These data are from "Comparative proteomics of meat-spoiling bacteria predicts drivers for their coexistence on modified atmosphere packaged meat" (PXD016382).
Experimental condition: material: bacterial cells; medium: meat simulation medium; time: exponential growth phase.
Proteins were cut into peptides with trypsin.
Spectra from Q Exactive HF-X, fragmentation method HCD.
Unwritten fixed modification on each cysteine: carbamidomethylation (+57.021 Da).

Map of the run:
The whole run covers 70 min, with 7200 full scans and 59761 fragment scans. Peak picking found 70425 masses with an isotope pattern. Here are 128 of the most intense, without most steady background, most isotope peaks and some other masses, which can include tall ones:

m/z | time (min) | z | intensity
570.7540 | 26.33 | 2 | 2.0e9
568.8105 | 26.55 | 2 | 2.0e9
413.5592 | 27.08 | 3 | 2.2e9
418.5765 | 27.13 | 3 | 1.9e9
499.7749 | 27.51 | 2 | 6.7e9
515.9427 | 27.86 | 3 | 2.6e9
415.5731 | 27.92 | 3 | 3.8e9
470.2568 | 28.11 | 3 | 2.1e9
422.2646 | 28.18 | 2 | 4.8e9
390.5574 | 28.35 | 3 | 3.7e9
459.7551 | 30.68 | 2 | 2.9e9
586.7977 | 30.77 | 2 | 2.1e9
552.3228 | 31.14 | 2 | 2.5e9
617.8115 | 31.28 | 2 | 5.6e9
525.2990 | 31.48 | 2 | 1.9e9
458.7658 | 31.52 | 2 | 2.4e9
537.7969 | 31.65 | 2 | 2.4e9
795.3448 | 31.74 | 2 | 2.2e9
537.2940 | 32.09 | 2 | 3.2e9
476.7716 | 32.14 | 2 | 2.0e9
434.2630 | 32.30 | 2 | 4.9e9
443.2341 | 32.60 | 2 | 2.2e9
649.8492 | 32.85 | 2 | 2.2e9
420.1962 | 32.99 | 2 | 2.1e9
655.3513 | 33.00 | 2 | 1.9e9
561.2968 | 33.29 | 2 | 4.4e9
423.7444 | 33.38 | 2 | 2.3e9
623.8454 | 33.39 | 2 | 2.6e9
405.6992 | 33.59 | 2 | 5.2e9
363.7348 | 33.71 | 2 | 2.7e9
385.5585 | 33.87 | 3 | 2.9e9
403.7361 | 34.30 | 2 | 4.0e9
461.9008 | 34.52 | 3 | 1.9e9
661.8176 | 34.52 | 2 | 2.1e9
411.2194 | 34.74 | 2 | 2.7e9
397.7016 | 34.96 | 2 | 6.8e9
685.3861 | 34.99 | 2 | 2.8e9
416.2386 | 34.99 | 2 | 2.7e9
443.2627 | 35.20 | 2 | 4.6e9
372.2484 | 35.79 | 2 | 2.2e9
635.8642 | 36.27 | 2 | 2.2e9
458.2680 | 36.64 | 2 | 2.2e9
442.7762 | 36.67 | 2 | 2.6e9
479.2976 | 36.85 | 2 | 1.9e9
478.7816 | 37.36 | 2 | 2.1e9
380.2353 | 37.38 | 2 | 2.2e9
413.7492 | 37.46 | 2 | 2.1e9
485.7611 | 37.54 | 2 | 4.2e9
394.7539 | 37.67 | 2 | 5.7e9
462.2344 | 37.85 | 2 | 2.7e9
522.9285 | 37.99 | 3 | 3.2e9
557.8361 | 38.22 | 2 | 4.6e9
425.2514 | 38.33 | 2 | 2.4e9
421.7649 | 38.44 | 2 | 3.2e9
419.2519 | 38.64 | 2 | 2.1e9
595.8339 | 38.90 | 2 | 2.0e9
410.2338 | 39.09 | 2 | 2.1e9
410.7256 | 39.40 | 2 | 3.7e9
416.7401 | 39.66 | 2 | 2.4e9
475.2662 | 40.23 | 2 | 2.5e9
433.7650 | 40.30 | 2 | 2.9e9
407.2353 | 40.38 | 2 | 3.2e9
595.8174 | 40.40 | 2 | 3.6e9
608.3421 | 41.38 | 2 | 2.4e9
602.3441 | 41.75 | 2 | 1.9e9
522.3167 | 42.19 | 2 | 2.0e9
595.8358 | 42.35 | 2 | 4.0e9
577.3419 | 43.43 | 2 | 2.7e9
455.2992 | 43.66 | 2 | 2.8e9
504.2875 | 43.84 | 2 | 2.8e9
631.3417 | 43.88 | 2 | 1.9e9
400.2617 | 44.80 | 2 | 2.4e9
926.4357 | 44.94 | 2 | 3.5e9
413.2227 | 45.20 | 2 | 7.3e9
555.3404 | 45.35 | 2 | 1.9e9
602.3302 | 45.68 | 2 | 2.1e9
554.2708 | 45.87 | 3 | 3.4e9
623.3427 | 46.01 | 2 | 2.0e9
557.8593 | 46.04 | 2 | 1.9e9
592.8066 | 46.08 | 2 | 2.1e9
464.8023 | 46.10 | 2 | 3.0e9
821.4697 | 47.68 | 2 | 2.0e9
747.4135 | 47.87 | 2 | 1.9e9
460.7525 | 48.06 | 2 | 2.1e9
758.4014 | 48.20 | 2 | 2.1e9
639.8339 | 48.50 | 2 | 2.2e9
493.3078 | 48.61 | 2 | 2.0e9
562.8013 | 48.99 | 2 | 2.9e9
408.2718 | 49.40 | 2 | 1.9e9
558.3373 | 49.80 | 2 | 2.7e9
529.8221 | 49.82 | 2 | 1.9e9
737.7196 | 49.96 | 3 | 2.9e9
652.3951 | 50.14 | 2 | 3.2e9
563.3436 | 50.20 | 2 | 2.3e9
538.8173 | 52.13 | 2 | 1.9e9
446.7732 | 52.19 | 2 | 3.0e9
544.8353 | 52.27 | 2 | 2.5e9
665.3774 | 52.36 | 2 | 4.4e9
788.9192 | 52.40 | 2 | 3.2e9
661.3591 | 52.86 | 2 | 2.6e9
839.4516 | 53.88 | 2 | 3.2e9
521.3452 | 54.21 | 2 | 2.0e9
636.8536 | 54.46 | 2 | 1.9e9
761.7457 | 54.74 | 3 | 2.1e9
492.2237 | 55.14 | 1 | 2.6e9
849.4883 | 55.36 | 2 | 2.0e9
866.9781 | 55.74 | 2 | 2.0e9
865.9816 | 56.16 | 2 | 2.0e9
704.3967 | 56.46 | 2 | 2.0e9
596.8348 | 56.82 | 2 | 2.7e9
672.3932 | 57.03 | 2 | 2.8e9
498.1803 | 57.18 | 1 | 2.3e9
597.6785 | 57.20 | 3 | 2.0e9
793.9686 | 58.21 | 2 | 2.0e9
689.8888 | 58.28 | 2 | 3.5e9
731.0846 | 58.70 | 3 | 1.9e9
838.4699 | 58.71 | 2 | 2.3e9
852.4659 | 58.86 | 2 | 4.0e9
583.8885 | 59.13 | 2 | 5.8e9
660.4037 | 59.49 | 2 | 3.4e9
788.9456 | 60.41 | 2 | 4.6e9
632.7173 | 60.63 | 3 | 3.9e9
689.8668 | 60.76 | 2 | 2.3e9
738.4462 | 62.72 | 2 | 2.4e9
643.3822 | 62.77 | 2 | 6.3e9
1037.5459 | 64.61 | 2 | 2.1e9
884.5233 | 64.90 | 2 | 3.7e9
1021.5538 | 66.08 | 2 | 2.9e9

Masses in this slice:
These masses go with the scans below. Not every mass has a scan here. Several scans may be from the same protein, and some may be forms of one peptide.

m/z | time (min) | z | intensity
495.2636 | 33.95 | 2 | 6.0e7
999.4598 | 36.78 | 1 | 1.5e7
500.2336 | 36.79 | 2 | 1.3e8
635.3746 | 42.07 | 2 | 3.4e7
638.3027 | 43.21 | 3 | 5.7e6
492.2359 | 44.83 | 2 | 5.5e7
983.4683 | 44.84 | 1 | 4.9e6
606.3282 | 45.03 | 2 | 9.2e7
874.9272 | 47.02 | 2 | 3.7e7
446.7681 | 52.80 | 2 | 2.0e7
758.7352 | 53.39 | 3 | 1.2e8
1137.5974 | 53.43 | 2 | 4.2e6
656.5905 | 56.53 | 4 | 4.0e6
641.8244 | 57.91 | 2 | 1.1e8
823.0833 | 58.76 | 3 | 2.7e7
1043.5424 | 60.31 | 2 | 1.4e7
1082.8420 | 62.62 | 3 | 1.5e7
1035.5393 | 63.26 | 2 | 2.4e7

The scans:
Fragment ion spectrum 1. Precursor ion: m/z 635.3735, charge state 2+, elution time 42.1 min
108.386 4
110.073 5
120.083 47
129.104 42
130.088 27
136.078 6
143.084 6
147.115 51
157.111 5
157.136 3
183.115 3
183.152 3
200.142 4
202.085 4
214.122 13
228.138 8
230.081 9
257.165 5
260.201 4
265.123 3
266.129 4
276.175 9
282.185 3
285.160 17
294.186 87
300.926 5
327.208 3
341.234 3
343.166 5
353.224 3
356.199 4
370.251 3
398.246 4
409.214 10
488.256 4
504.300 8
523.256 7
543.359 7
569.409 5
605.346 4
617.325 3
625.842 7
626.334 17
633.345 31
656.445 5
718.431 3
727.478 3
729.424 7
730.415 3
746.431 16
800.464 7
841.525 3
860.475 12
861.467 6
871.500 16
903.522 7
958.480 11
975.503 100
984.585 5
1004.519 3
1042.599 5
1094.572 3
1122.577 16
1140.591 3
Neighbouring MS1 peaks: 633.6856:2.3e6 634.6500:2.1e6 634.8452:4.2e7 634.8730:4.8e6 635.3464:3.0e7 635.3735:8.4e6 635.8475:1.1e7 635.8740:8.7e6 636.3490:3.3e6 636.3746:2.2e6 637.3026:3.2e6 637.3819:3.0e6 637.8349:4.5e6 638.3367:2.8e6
Interpretation: LNSNNASPLVLK
Posterior probability: 0.95
Source protein: NUDIX domain-containing protein (CNY62_06645, A0A1D2L5I8)
Identified fragments: 129.104 y1-H2O; 130.088 y1-NH3; 147.115 y1; 200.142 a2; 228.138 b2; 260.201 y2; 569.409 y5; 656.445 y6; 727.478 y7; 841.525 y8; 1042.599 y10
Probable second peptide in the scan: AAAAIAAGEPLSVK [z=2] - 143.084 b2; 214.122 b3; 285.160 b4; 398.246 b5; 543.359 y5; 729.424 y7; 800.464 y8; 871.500 y9; 984.585 y10

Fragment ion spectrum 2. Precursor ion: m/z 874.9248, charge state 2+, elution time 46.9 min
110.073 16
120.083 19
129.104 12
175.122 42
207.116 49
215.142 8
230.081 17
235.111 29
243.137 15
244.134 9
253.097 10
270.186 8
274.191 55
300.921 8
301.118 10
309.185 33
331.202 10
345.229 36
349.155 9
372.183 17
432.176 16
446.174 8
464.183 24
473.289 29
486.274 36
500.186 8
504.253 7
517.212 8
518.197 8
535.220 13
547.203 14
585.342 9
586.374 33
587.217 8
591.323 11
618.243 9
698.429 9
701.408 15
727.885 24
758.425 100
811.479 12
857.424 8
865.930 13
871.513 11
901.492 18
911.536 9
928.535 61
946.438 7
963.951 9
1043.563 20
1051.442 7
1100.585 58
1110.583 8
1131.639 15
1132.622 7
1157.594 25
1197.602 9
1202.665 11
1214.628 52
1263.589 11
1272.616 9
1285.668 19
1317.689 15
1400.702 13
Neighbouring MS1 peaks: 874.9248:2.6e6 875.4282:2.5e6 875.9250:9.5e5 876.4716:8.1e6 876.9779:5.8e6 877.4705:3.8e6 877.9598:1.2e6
Interpretation: SFNDANGDGIGDIQGIR
Posterior probability: 0.99
Source protein: Alpha,alpha-phosphotrehalase (treC, A0A1D2LT62)
Identified fragments: 120.083 imm(F); 175.122 y1; 207.116 a2; 230.081 internal ND; 235.111 b2; 301.118 internal NDA; 345.229 y3; 349.155 b3; 446.174 b4-H2O; 464.183 b4; 473.289 y4; 517.212 b5-H2O; 518.197 b5-NH3; 535.220 b5; 586.374 y5; 701.408 y6; 758.425 y7; 871.513 y8; 928.535 y9; 1043.563 y10; 1100.585 y11; 1197.602 y12-NH3; 1214.628 y12; 1285.668 y13; 1400.702 y14

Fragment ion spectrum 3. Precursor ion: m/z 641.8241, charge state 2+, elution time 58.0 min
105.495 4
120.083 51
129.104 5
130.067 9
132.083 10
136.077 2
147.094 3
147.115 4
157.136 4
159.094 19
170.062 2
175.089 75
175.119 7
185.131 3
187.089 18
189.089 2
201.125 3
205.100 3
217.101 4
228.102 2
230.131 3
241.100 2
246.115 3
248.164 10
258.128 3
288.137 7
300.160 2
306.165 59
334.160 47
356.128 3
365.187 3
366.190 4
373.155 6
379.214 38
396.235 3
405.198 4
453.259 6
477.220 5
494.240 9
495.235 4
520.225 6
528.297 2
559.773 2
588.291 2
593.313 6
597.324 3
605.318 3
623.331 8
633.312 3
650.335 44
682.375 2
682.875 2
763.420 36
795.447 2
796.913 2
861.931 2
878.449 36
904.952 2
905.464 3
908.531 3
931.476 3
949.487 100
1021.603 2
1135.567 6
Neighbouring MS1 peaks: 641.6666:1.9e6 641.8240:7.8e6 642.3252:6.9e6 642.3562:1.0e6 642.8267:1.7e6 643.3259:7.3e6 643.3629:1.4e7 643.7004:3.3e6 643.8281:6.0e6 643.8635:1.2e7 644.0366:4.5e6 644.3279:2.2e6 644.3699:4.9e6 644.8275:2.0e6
Interpretation: FWADLGVDGFR
Posterior probability: 0.99
Source protein: Alpha,alpha-phosphotrehalase (treC, A0A1D2LT62)
Identified fragments: 120.083 imm(F); 159.094 imm(W); 175.119 y1; 205.100 internal GF; 230.131 internal WA-CO; 258.128 internal WA; 300.160 internal ADL; 306.165 a2; 334.160 b2; 373.155 internal WAD; 379.214 y3; 405.198 b3; 477.220 y4-NH3; 494.240 y4; 520.225 b4; 559.773 y10-NH3^2; 593.313 y5; 605.318 a5; 633.312 b5; 650.335 y6; 763.420 y7; 878.449 y8; 931.476 y9-H2O; 949.487 y9; 1135.567 y10

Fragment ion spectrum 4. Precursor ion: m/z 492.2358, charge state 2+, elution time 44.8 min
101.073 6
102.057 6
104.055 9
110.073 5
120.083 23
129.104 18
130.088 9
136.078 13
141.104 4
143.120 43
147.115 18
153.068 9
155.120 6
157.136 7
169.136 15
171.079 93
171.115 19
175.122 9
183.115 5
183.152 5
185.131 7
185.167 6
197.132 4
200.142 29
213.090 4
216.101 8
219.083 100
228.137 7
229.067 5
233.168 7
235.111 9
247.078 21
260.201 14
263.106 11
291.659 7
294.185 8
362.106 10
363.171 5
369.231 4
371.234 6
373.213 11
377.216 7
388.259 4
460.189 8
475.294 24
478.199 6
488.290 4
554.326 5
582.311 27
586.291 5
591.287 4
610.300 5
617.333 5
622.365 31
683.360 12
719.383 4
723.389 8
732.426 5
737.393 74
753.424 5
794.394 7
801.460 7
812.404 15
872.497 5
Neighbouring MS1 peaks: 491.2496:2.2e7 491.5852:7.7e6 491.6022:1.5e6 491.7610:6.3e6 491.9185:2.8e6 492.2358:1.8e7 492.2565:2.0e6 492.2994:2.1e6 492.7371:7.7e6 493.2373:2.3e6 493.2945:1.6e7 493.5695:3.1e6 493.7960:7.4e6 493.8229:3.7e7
Interpretation: DMDFSQLK
Posterior probability: 0.99
Source protein: Alpha,alpha-phosphotrehalase (treC, A0A1D2LT62)
Identified fragments: 101.073 imm(Q); 104.055 imm(M); 120.083 imm(F); 129.104 y1-H2O; 130.088 y1-NH3; 147.115 y1; 219.083 a2; 229.067 b2-H2O; 247.078 b2; 260.201 y2; 362.106 b3; 363.171 internal FSQ; 371.234 y3-NH3; 388.259 y3; 475.294 y4; 478.199 internal DFSQ; 622.365 y5; 719.383 y6-H2O; 737.393 y6

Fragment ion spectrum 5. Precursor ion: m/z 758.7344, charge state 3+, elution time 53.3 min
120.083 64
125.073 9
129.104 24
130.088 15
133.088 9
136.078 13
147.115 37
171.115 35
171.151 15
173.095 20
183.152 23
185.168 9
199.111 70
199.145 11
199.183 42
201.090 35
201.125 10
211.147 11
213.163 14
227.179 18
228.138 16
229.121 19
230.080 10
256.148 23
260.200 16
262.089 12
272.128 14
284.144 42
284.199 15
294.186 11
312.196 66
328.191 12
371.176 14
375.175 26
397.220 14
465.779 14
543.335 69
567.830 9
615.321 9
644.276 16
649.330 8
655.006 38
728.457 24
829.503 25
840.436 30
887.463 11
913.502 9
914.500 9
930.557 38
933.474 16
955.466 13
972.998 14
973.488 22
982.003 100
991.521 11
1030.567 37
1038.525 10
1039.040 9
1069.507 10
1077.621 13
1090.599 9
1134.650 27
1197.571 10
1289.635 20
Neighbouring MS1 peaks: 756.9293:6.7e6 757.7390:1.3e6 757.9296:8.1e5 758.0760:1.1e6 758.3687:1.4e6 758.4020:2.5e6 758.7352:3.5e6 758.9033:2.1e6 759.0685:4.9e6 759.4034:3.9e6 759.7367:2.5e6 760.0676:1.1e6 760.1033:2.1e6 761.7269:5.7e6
Interpretation: TPIPWSSADNAGFTTGKPWLK
Posterior probability: 0.99
Source protein: Alpha,alpha-phosphotrehalase (treC, A0A1D2LT62)
Identified fragments: 120.083 imm(F); 129.104 y1-H2O; 130.088 y1-NH3; 147.115 y1; 171.115 a2; 183.152 internal PI-CO; 199.111 b2; 211.147 internal PI; 230.080 internal DN; 256.148 internal PW-CO; 260.200 y2; 284.144 internal PW; 284.199 a3; 294.186 b3-H2O; 312.196 b3; 371.176 internal PWS; 465.779 y8^2; 543.335 y4; 567.830 y10^2; 644.276 internal PWSSAD; 655.006 y18^3; 728.457 y6; 829.503 y7; 840.436 b8; 930.557 y8; 933.474 y17^2; 955.466 b9; 972.998 y18-H2O^2; 973.488 y18-NH3^2; 982.003 y18^2; 1069.507 b10; 1077.621 y9; 1134.650 y10; 1197.571 b12

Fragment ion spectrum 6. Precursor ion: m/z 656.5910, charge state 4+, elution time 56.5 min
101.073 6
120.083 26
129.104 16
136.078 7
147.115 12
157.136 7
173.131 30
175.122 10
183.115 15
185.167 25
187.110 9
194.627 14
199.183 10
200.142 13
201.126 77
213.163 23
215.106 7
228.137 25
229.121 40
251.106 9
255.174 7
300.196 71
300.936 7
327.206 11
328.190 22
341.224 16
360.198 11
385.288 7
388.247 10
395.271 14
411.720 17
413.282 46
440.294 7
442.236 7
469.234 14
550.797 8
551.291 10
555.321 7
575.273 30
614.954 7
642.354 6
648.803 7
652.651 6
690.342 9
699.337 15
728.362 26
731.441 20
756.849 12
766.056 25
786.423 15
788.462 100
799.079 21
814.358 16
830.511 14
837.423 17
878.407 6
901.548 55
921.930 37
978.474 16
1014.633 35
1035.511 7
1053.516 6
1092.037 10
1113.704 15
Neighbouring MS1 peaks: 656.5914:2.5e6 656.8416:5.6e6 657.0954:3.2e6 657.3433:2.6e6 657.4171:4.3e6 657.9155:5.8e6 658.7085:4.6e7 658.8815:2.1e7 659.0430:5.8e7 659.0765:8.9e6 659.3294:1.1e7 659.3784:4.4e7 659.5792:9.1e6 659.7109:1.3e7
Interpretation: LDVINLISKDDTFPDDYVGDGRR
Posterior probability: 0.99
Source protein: Alpha,alpha-phosphotrehalase (treC, A0A1D2LT62)
Identified fragments: 120.083 imm(F); 136.078 imm(Y); 175.122 y1; 185.167 internal VI-CO; 187.110 internal DV-CO; 194.627 y3^2; 200.142 internal IN-CO; 201.126 a2; 213.163 internal VI; 215.106 internal DV; 228.137 internal IN; 229.121 b2; 300.196 a3; 327.206 internal VIN; 328.190 b3; 341.224 internal INL; 388.247 y3; 411.720 y7^2; 440.294 internal VINL; 442.236 internal DVIN; 469.234 y8^2; 555.321 b5; 575.273 y10^2; 614.954 y16^3; 652.651 y17^3; 690.342 y18^3; 699.337 y12^2; 728.362 y19^3; 756.849 y13^2; 766.056 y20^3; 786.423 b14^2; 799.079 y21^3; 814.358 y14^2; 837.423 y22^3; 878.407 y15^2; 921.930 y16^2; 978.474 y17^2; 1092.037 y19^2
Probable second peptide in the scan: SIVLIGGVDTVIK [z=2] - 147.115 y1; 413.282 b4; 731.441 y7; 788.462 y8; 901.548 y9; 1014.633 y10; 1113.704 y11

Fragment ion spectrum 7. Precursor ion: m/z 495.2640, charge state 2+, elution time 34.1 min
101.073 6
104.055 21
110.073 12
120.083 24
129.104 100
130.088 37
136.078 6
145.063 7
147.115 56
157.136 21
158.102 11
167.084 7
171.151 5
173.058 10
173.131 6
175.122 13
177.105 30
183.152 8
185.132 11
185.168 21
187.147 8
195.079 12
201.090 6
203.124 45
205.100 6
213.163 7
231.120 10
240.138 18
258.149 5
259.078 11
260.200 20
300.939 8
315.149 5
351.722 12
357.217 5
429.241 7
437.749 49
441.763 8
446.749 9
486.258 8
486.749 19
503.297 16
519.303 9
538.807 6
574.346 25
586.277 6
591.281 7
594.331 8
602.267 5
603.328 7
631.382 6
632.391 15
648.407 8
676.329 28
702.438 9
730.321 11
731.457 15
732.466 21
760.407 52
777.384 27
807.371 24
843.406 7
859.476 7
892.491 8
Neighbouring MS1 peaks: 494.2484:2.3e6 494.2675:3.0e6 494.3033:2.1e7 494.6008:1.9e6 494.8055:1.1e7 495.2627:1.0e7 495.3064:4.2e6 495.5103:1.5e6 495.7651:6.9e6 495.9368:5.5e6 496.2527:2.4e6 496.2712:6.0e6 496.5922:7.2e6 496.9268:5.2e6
Interpretation: DGDKWQLK
Posterior probability: 0.99
Source protein: Alpha,alpha-phosphotrehalase (treC, A0A1D2LT62)
Identified fragments: 101.073 imm(Q); 129.104 y1-H2O; 130.088 y1-NH3; 145.063 a2; 147.115 y1; 173.058 b2; 260.200 y2; 351.722 y5^2; 429.241 y7-NH3^2; 437.749 y7^2; 486.258 p-H2O^2; 486.749 p-NH3^2; 574.346 y4; 602.267 b5; 702.438 y5; 730.321 b6; 843.406 b7

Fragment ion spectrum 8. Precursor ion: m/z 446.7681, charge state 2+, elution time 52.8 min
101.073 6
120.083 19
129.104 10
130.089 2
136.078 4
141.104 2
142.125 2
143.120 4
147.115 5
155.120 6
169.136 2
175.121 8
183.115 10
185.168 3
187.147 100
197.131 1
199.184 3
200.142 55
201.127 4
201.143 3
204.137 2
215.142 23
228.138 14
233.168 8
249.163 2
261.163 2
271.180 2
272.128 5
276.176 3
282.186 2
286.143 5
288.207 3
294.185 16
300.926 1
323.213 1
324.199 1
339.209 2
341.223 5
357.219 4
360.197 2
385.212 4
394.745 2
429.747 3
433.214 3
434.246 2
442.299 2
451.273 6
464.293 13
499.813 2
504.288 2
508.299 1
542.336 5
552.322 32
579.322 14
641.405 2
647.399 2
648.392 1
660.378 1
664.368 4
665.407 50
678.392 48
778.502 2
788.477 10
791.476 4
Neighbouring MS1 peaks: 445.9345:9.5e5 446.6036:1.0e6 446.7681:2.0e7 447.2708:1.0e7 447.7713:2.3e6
Interpretation: TLVN[Deamidated]GLFK
Posterior probability: 0.99
Source protein: Alpha,alpha-phosphotrehalase (treC, A0A1D2LT62)
Identified fragments: 120.083 imm(F); 129.104 y1-H2O; 130.089 y1-NH3; 147.115 y1; 187.147 a2; 197.131 b2-H2O; 215.142 b2; 233.168 internal LF-CO; 261.163 internal LF; 272.128 internal VN[Deamidated]G; 276.176 y2-H2O; 286.143 internal N[Deamidated]GL; 294.185 y2; 385.212 internal LVN[Deamidated]G; 433.214 internal N[Deamidated]GLF; 464.293 y4; 579.322 y5; 678.392 y6; 791.476 y7

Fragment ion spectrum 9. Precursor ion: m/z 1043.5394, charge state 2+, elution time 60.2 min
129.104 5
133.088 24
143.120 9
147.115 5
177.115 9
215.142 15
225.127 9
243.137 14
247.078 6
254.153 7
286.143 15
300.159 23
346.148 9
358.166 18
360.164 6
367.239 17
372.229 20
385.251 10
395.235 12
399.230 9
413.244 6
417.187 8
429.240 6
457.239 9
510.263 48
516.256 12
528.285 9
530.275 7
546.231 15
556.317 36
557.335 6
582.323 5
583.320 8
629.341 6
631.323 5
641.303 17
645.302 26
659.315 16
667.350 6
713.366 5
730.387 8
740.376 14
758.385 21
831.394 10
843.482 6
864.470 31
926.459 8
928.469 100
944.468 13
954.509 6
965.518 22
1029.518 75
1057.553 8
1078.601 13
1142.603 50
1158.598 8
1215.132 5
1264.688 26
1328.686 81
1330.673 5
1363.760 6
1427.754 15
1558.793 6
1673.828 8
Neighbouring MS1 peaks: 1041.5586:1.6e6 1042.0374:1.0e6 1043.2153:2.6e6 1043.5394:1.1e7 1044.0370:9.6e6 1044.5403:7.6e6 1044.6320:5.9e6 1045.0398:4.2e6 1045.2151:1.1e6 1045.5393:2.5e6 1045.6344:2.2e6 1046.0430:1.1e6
Interpretation: ELGIDMVWLTPM[Oxidation]QPSPQK
Posterior probability: 0.99
Source protein: Alpha,alpha-phosphotrehalase (treC, A0A1D2LT62)
Identified fragments: 129.104 y1-H2O; 147.115 y1; 215.142 a2; 225.127 b2-H2O; 243.137 b2; 247.078 internal DM; 286.143 internal GID; 300.159 b3; 346.148 internal DMV; 360.164 internal IDM; 372.229 y3; 385.251 a4; 395.235 b4-H2O; 399.230 internal LGID; 413.244 b4; 417.187 internal GIDM; 510.263 b5-H2O; 556.317 y5; 631.323 a6; 641.303 b6-H2O; 659.315 b6; 667.350 y6-NH3; 730.387 a7; 740.376 b7-H2O; 758.385 b7; 864.470 y8-CH4SO; 926.459 b8-H2O; 928.469 y8; 944.468 b8; 965.518 y9-CH4SO; 1029.518 y9; 1057.553 b9; 1078.601 y10-CH4SO; 1142.603 y10; 1158.598 b10; 1264.688 y11-CH4SO; 1328.686 y11; 1363.760 y12-CH4SO; 1427.754 y12; 1558.793 y13; 1673.828 y14

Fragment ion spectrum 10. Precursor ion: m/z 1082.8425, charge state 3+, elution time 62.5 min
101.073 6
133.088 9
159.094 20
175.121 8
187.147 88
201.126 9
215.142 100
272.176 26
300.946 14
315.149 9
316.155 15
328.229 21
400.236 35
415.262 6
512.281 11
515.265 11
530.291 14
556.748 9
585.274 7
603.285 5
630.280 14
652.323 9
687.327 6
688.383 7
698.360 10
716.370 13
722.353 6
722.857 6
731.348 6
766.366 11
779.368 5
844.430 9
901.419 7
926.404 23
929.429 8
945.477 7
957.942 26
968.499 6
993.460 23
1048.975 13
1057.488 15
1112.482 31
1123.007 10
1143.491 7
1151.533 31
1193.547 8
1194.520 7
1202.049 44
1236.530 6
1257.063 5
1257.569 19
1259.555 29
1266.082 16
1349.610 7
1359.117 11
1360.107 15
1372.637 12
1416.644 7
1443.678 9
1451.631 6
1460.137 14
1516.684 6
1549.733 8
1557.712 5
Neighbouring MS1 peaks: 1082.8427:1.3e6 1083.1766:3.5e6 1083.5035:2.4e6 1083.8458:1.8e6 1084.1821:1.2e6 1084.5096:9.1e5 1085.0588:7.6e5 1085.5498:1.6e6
Interpretation: TLLSDWQTGMQAGGGWNALFWCNHDQPR
Posterior probability: 0.99
Source protein: Alpha,alpha-phosphotrehalase (treC, A0A1D2LT62)
Identified fragments: 101.073 imm(Q); 159.094 imm(W); 175.121 y1; 187.147 a2; 201.126 internal LS; 215.142 b2; 272.176 y2; 315.149 internal WQ; 316.155 internal LSD; 328.229 b3; 400.236 y3; 415.262 b4; 512.281 b5-H2O; 515.265 y4; 530.291 b5; 556.748 y8^2; 630.280 y9^2; 652.323 y5; 698.360 b6-H2O; 716.370 b6; 722.353 y11^2; 722.857 y11^2 13C; 766.366 y6; 779.368 y12^2; 844.430 b7; 926.404 y7; 929.429 y15^2; 945.477 b8; 957.942 y16^2; 993.460 y17^2; 1048.975 y18-NH3^2; 1057.488 y18^2; 1112.482 y8; 1123.007 y19^2; 1151.533 y20^2; 1193.547 y21-NH3^2; 1202.049 y21^2; 1257.063 y22-H2O^2; 1257.569 y22-NH3^2; 1259.555 y9; 1266.082 y22^2; 1359.117 y23^2; 1372.637 y10; 1416.644 y24^2; 1443.678 y11; 1451.631 y25-NH3^2; 1460.137 y25^2; 1516.684 y26^2; 1557.712 y12

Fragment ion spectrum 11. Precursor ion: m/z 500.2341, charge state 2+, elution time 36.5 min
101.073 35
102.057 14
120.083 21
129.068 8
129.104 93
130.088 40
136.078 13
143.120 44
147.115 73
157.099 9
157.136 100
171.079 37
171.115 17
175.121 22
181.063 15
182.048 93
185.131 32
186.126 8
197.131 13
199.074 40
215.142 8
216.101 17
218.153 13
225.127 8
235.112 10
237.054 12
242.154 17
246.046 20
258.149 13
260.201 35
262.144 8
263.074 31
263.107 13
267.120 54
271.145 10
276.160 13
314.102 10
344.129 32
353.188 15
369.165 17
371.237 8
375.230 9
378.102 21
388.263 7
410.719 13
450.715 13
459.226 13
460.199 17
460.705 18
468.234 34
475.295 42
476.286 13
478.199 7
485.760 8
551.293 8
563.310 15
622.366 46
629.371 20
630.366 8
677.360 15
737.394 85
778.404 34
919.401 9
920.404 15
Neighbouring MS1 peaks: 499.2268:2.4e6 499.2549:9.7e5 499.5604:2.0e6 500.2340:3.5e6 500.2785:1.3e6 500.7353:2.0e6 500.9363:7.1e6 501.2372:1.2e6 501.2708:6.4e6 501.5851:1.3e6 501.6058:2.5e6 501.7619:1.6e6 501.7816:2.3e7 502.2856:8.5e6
Compared with scan 4, this peptide measures about 16.00 Da heavier. Recurring here: scan 4's y1, y2, y3, y4, y5 and y6. Moved by the same mass: scan 4's b2 to 263.074, b3 to 378.102.
Interpretation: DM[Oxidation]DFSQLK
Posterior probability: 0.99
Source protein: Alpha,alpha-phosphotrehalase (treC, A0A1D2LT62)
Identified fragments: 101.073 imm(Q); 120.083 imm(F); 129.104 y1-H2O; 130.088 y1-NH3; 147.115 y1; 199.074 b2-CH4SO; 260.201 y2; 263.074 b2; 314.102 b3-CH4SO; 371.237 y3-NH3; 378.102 b3; 388.263 y3; 468.234 p-CH4SO^2; 475.295 y4; 478.199 internal DFSQ; 622.366 y5; 737.394 y6

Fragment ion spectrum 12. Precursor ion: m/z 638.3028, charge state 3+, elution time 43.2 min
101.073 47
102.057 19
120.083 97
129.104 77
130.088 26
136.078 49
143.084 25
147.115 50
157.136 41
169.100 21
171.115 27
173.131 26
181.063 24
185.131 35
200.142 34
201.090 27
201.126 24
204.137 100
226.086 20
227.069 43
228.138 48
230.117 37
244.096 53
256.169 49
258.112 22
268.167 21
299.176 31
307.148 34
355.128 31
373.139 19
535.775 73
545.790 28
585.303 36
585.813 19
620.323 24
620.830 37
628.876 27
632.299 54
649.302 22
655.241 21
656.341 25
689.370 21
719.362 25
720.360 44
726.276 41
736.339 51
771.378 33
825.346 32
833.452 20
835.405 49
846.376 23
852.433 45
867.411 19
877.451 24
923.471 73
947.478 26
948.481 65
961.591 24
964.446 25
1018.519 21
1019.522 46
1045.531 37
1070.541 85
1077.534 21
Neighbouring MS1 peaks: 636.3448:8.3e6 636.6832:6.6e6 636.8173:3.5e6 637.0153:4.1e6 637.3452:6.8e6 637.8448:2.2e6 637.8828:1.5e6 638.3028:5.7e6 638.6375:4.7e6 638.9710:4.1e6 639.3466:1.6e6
Interpretation: QDQDDAAVFAYDRVDGK
Posterior probability: 0.99
Source protein: Alpha,alpha-phosphotrehalase (treC, A0A1D2LT62)
Identified fragments: 101.073 a1; 120.083 imm(F); 129.104 y1-H2O; 130.088 y1-NH3; 136.078 imm(Y); 143.084 internal AA; 147.115 y1; 171.115 internal AV; 204.137 y2; 226.086 b2-H2O; 227.069 b2-NH3; 244.096 b2; 258.112 internal DAA; 355.128 b3-NH3; 373.139 internal DDAA; 535.775 y9^2; 620.830 y11^2; 632.299 p-H2O^3; 655.241 b6-H2O; 656.341 y12^2; 689.370 y6; 726.276 b7-H2O; 771.378 y14^2; 825.346 b8-H2O; 835.405 y15^2; 846.376 b15-H2O^2; 852.433 y7; 923.471 y8; 1070.541 y9
Probable second peptide in the scan: ISDFKDEIEVSNVECK [z=3] - 201.126 b2; 307.148 y2; 649.302 y5; 736.339 y6; 948.481 b8; 1077.534 y9

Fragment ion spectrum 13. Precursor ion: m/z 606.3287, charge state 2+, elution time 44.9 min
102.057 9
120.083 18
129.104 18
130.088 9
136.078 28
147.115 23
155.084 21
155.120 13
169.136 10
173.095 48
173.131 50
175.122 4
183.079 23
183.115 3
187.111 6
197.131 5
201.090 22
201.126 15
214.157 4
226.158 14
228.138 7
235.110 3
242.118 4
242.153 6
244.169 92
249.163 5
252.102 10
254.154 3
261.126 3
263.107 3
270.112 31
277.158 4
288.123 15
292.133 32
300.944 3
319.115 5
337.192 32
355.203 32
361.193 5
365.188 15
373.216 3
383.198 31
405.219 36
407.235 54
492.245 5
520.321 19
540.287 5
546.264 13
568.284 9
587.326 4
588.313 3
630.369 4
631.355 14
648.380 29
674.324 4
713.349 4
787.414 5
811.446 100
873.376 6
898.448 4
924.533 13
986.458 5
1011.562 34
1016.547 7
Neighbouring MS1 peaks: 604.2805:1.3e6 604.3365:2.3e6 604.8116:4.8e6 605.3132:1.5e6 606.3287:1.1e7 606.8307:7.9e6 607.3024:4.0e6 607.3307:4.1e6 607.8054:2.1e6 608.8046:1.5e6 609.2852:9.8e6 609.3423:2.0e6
Interpretation: EASIYQIYPK
Posterior probability: 0.99
Source protein: Alpha,alpha-phosphotrehalase (treC, A0A1D2LT62)
Identified fragments: 102.057 a1; 129.104 y1-H2O; 130.088 y1-NH3; 136.078 imm(Y); 147.115 y1; 173.095 a2; 173.131 internal SI-CO; 183.079 b2-H2O; 183.115 internal SI-H2O; 201.090 b2; 201.126 internal SI; 214.157 internal QI-CO; 226.158 y2-H2O; 242.153 internal QI; 244.169 y2; 249.163 internal IY-CO; 261.126 internal YP; 270.112 b3-H2O; 277.158 internal IY; 288.123 b3; 292.133 internal YQ; 383.198 b4-H2O; 405.219 internal IYQ; 407.235 y3; 520.321 y4; 546.264 b5-H2O; 568.284 internal YQIY; 631.355 y5-NH3; 648.380 y5; 674.324 b6-H2O; 787.414 b7-H2O; 811.446 y6; 924.533 y7; 1011.562 y8

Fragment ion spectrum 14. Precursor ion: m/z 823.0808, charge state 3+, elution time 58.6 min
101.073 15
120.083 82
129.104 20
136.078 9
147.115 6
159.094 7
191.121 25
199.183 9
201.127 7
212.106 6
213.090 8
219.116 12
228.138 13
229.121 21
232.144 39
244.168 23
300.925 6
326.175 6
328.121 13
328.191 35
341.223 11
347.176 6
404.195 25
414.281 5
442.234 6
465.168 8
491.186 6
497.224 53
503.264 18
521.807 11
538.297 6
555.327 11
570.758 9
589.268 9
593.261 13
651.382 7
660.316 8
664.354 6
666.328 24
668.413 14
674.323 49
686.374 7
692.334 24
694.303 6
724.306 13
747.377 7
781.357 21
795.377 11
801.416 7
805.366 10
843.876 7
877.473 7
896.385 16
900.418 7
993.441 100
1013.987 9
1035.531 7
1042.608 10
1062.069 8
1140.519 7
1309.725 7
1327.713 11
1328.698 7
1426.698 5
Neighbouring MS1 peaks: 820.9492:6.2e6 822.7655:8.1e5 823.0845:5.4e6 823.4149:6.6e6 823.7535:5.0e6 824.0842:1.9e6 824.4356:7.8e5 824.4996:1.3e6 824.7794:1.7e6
Compared with scan 6, the neutral mass is about 156.11 Da lighter. Recurring here: scan 6's b2, b3 and b5. Shifted by that mass, divided by the ion's charge: that scan's y10^2 to 497.224 (y9^2 here), y16^2 to 843.876 (y15^2 here), y17^2 to 900.418 (y16^2 here), y19^2 to 1013.987 (y18^2 here).
Interpretation: LDVINLISKDDTFPDDYVGDGR
Posterior probability: 0.99
Source protein: Alpha,alpha-phosphotrehalase (treC, A0A1D2LT62)
Identified fragments: 120.083 imm(F); 136.078 imm(Y); 201.127 a2; 213.090 internal PD; 228.138 internal IN; 229.121 b2; 232.144 y2; 328.121 internal PDD; 328.191 b3; 341.223 internal INL; 347.176 y3; 404.195 y4; 442.234 internal DVIN; 491.186 internal PDDY; 497.224 y9^2; 503.264 y5; 538.297 b5-NH3; 555.327 b5; 570.758 y10^2; 651.382 b6-NH3; 666.328 y6; 668.413 b6; 781.357 y7; 843.876 y15^2; 896.385 y8; 900.418 y16^2; 993.441 y9; 1013.987 y18^2; 1140.519 y10; 1309.725 b12-H2O

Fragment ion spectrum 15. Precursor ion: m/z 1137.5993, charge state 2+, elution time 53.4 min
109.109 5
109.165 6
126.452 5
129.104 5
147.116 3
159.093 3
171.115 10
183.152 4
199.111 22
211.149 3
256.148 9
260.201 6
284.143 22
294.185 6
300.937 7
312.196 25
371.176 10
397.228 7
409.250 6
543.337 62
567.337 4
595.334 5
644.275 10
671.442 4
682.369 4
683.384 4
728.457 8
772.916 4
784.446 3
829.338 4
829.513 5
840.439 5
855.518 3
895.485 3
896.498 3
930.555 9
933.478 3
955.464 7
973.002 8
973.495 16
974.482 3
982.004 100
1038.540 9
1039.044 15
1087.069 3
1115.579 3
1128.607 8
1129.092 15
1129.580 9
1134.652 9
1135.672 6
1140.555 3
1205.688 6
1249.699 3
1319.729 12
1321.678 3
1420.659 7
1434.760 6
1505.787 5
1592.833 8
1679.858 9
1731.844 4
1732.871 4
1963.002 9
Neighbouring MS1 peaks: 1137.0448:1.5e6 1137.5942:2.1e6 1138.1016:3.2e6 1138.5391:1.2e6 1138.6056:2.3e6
Same neutral mass as scan 5, at another charge and at about the same time. Shared peaks include that scan's y2, y4, y6, y7, y8, y10, y17^2 and y18^2.
Interpretation: TPIPWSSADNAGFTTGKPWLK
Posterior probability: 0.99
Source protein: Alpha,alpha-phosphotrehalase (treC, A0A1D2LT62)
Identified fragments: 129.104 y1-H2O; 147.116 y1; 159.093 imm(W); 171.115 a2; 183.152 internal PI-CO; 199.111 b2; 211.149 internal PI; 256.148 internal PW-CO; 260.201 y2; 284.143 internal PW; 294.185 b3-H2O; 312.196 b3; 371.176 internal PWS; 397.228 internal IPW; 409.250 b4; 543.337 y4; 567.337 a5; 595.334 b5; 644.275 internal PWSSAD; 682.369 b6; 728.457 y6; 829.513 y7; 840.439 b8; 930.555 y8; 933.478 y17^2; 955.464 b9; 973.002 y18-H2O^2; 973.495 y18-NH3^2; 982.004 y18^2; 1038.540 y19^2; 1039.044 y19^2 13C; 1087.069 y20^2; 1129.092 p-NH3^2; 1134.652 y10; 1140.555 b11; 1205.688 y11; 1319.729 y12; 1434.760 y13; 1505.787 y14; 1592.833 y15; 1679.858 y16; 1731.844 b17; 1963.002 y18

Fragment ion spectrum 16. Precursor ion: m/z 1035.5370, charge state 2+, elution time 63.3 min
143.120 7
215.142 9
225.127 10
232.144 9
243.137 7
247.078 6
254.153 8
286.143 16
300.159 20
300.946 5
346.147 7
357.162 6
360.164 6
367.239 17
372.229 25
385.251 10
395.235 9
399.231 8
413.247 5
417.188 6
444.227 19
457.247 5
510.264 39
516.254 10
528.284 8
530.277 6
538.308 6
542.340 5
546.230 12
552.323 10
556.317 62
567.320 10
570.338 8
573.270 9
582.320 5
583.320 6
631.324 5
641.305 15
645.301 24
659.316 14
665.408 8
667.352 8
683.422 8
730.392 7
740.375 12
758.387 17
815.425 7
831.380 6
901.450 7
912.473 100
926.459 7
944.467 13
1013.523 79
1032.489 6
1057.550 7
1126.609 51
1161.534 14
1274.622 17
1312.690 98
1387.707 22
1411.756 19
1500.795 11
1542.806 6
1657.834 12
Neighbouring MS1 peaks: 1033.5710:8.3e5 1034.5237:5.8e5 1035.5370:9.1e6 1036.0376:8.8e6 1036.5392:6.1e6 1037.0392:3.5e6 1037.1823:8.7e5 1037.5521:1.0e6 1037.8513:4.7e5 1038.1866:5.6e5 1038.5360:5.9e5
Compared with scan 9, this peptide measures about 16.00 Da lighter. The peaks in common include scan 9's b3, b4, b6, b7, b8, b9, y3 and y5. Moved by the same mass: scan 9's y8 to 912.473, y9 to 1013.523, y10 to 1126.609, y11 to 1312.690, y12 to 1411.756.
Interpretation: ELGIDMVWLTPMQPSPQK
Posterior probability: 0.99
Source protein: Alpha,alpha-phosphotrehalase (treC, A0A1D2LT62)
Identified fragments: 215.142 a2; 225.127 b2-H2O; 243.137 b2; 247.078 internal DM; 286.143 internal GID; 300.159 b3; 346.147 internal DMV; 357.162 internal PMQ; 360.164 internal IDM; 372.229 y3; 385.251 a4; 395.235 b4-H2O; 399.231 internal LGID; 413.247 b4; 417.188 internal GIDM; 510.264 b5-H2O; 538.308 y5-H2O; 556.317 y5; 631.324 a6; 641.305 b6-H2O; 659.316 b6; 667.352 y6-NH3; 730.392 a7; 740.375 b7-H2O; 758.387 b7; 815.425 y7; 912.473 y8; 926.459 b8-H2O; 944.467 b8; 1013.523 y9; 1057.550 b9; 1126.609 y10; 1312.690 y11; 1411.756 y12; 1542.806 y13; 1657.834 y14
Probable second peptide in the scan: AIGGTGLIIIEMTNIEPDGR [z=2] - 232.144 y2; 444.227 y4; 457.247 b6; 573.270 y5; 683.422 b8; 901.450 y8; 1032.489 y9; 1161.534 y10; 1274.622 y11; 1387.707 y12; 1500.795 y13

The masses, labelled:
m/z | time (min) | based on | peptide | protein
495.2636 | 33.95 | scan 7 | DGDKWQLK | treC
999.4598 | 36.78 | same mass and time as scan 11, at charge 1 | DM[Oxidation]DFSQLK | treC
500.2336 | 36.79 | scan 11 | DM[Oxidation]DFSQLK | treC
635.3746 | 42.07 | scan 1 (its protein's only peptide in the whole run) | LNSNNASPLVLK | NUDIX domain-containing protein (A0A1D2L5I8) (rests on one peptide)
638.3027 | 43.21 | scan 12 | QDQDDAAVFAYDRVDGK | treC
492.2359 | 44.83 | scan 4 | DMDFSQLK | treC
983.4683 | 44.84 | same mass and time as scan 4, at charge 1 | DMDFSQLK | treC
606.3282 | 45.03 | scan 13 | EASIYQIYPK | treC
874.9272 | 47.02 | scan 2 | SFNDANGDGIGDIQGIR | treC
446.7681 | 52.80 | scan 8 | TLVN[Deamidated]GLFK | treC
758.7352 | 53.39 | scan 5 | TPIPWSSADNAGFTTGKPWLK | treC
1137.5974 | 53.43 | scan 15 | TPIPWSSADNAGFTTGKPWLK | treC
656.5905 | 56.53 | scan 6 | LDVINLISKDDTFPDDYVGDGRR | treC
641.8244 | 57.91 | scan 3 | FWADLGVDGFR | treC
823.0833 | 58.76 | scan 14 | LDVINLISKDDTFPDDYVGDGR | treC
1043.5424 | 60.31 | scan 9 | ELGIDMVWLTPM[Oxidation]QPSPQK | treC
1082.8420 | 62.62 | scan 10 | TLLSDWQTGMQAGGGWNALFWCNHDQPR | treC
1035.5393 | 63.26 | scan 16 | ELGIDMVWLTPMQPSPQK | treC

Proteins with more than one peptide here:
- Scans 2, 3, 4, 5, 6, 7, 8, 9, 10, 11, 12, 13, 14, 15 and 16: 12 peptides of Alpha,alpha-phosphotrehalase (treC, A0A1D2LT62). These scans cover residues 8-34, 42-59, 187-220, 285-328, 416-436, 472-479 and 481-497 of its 556 residues.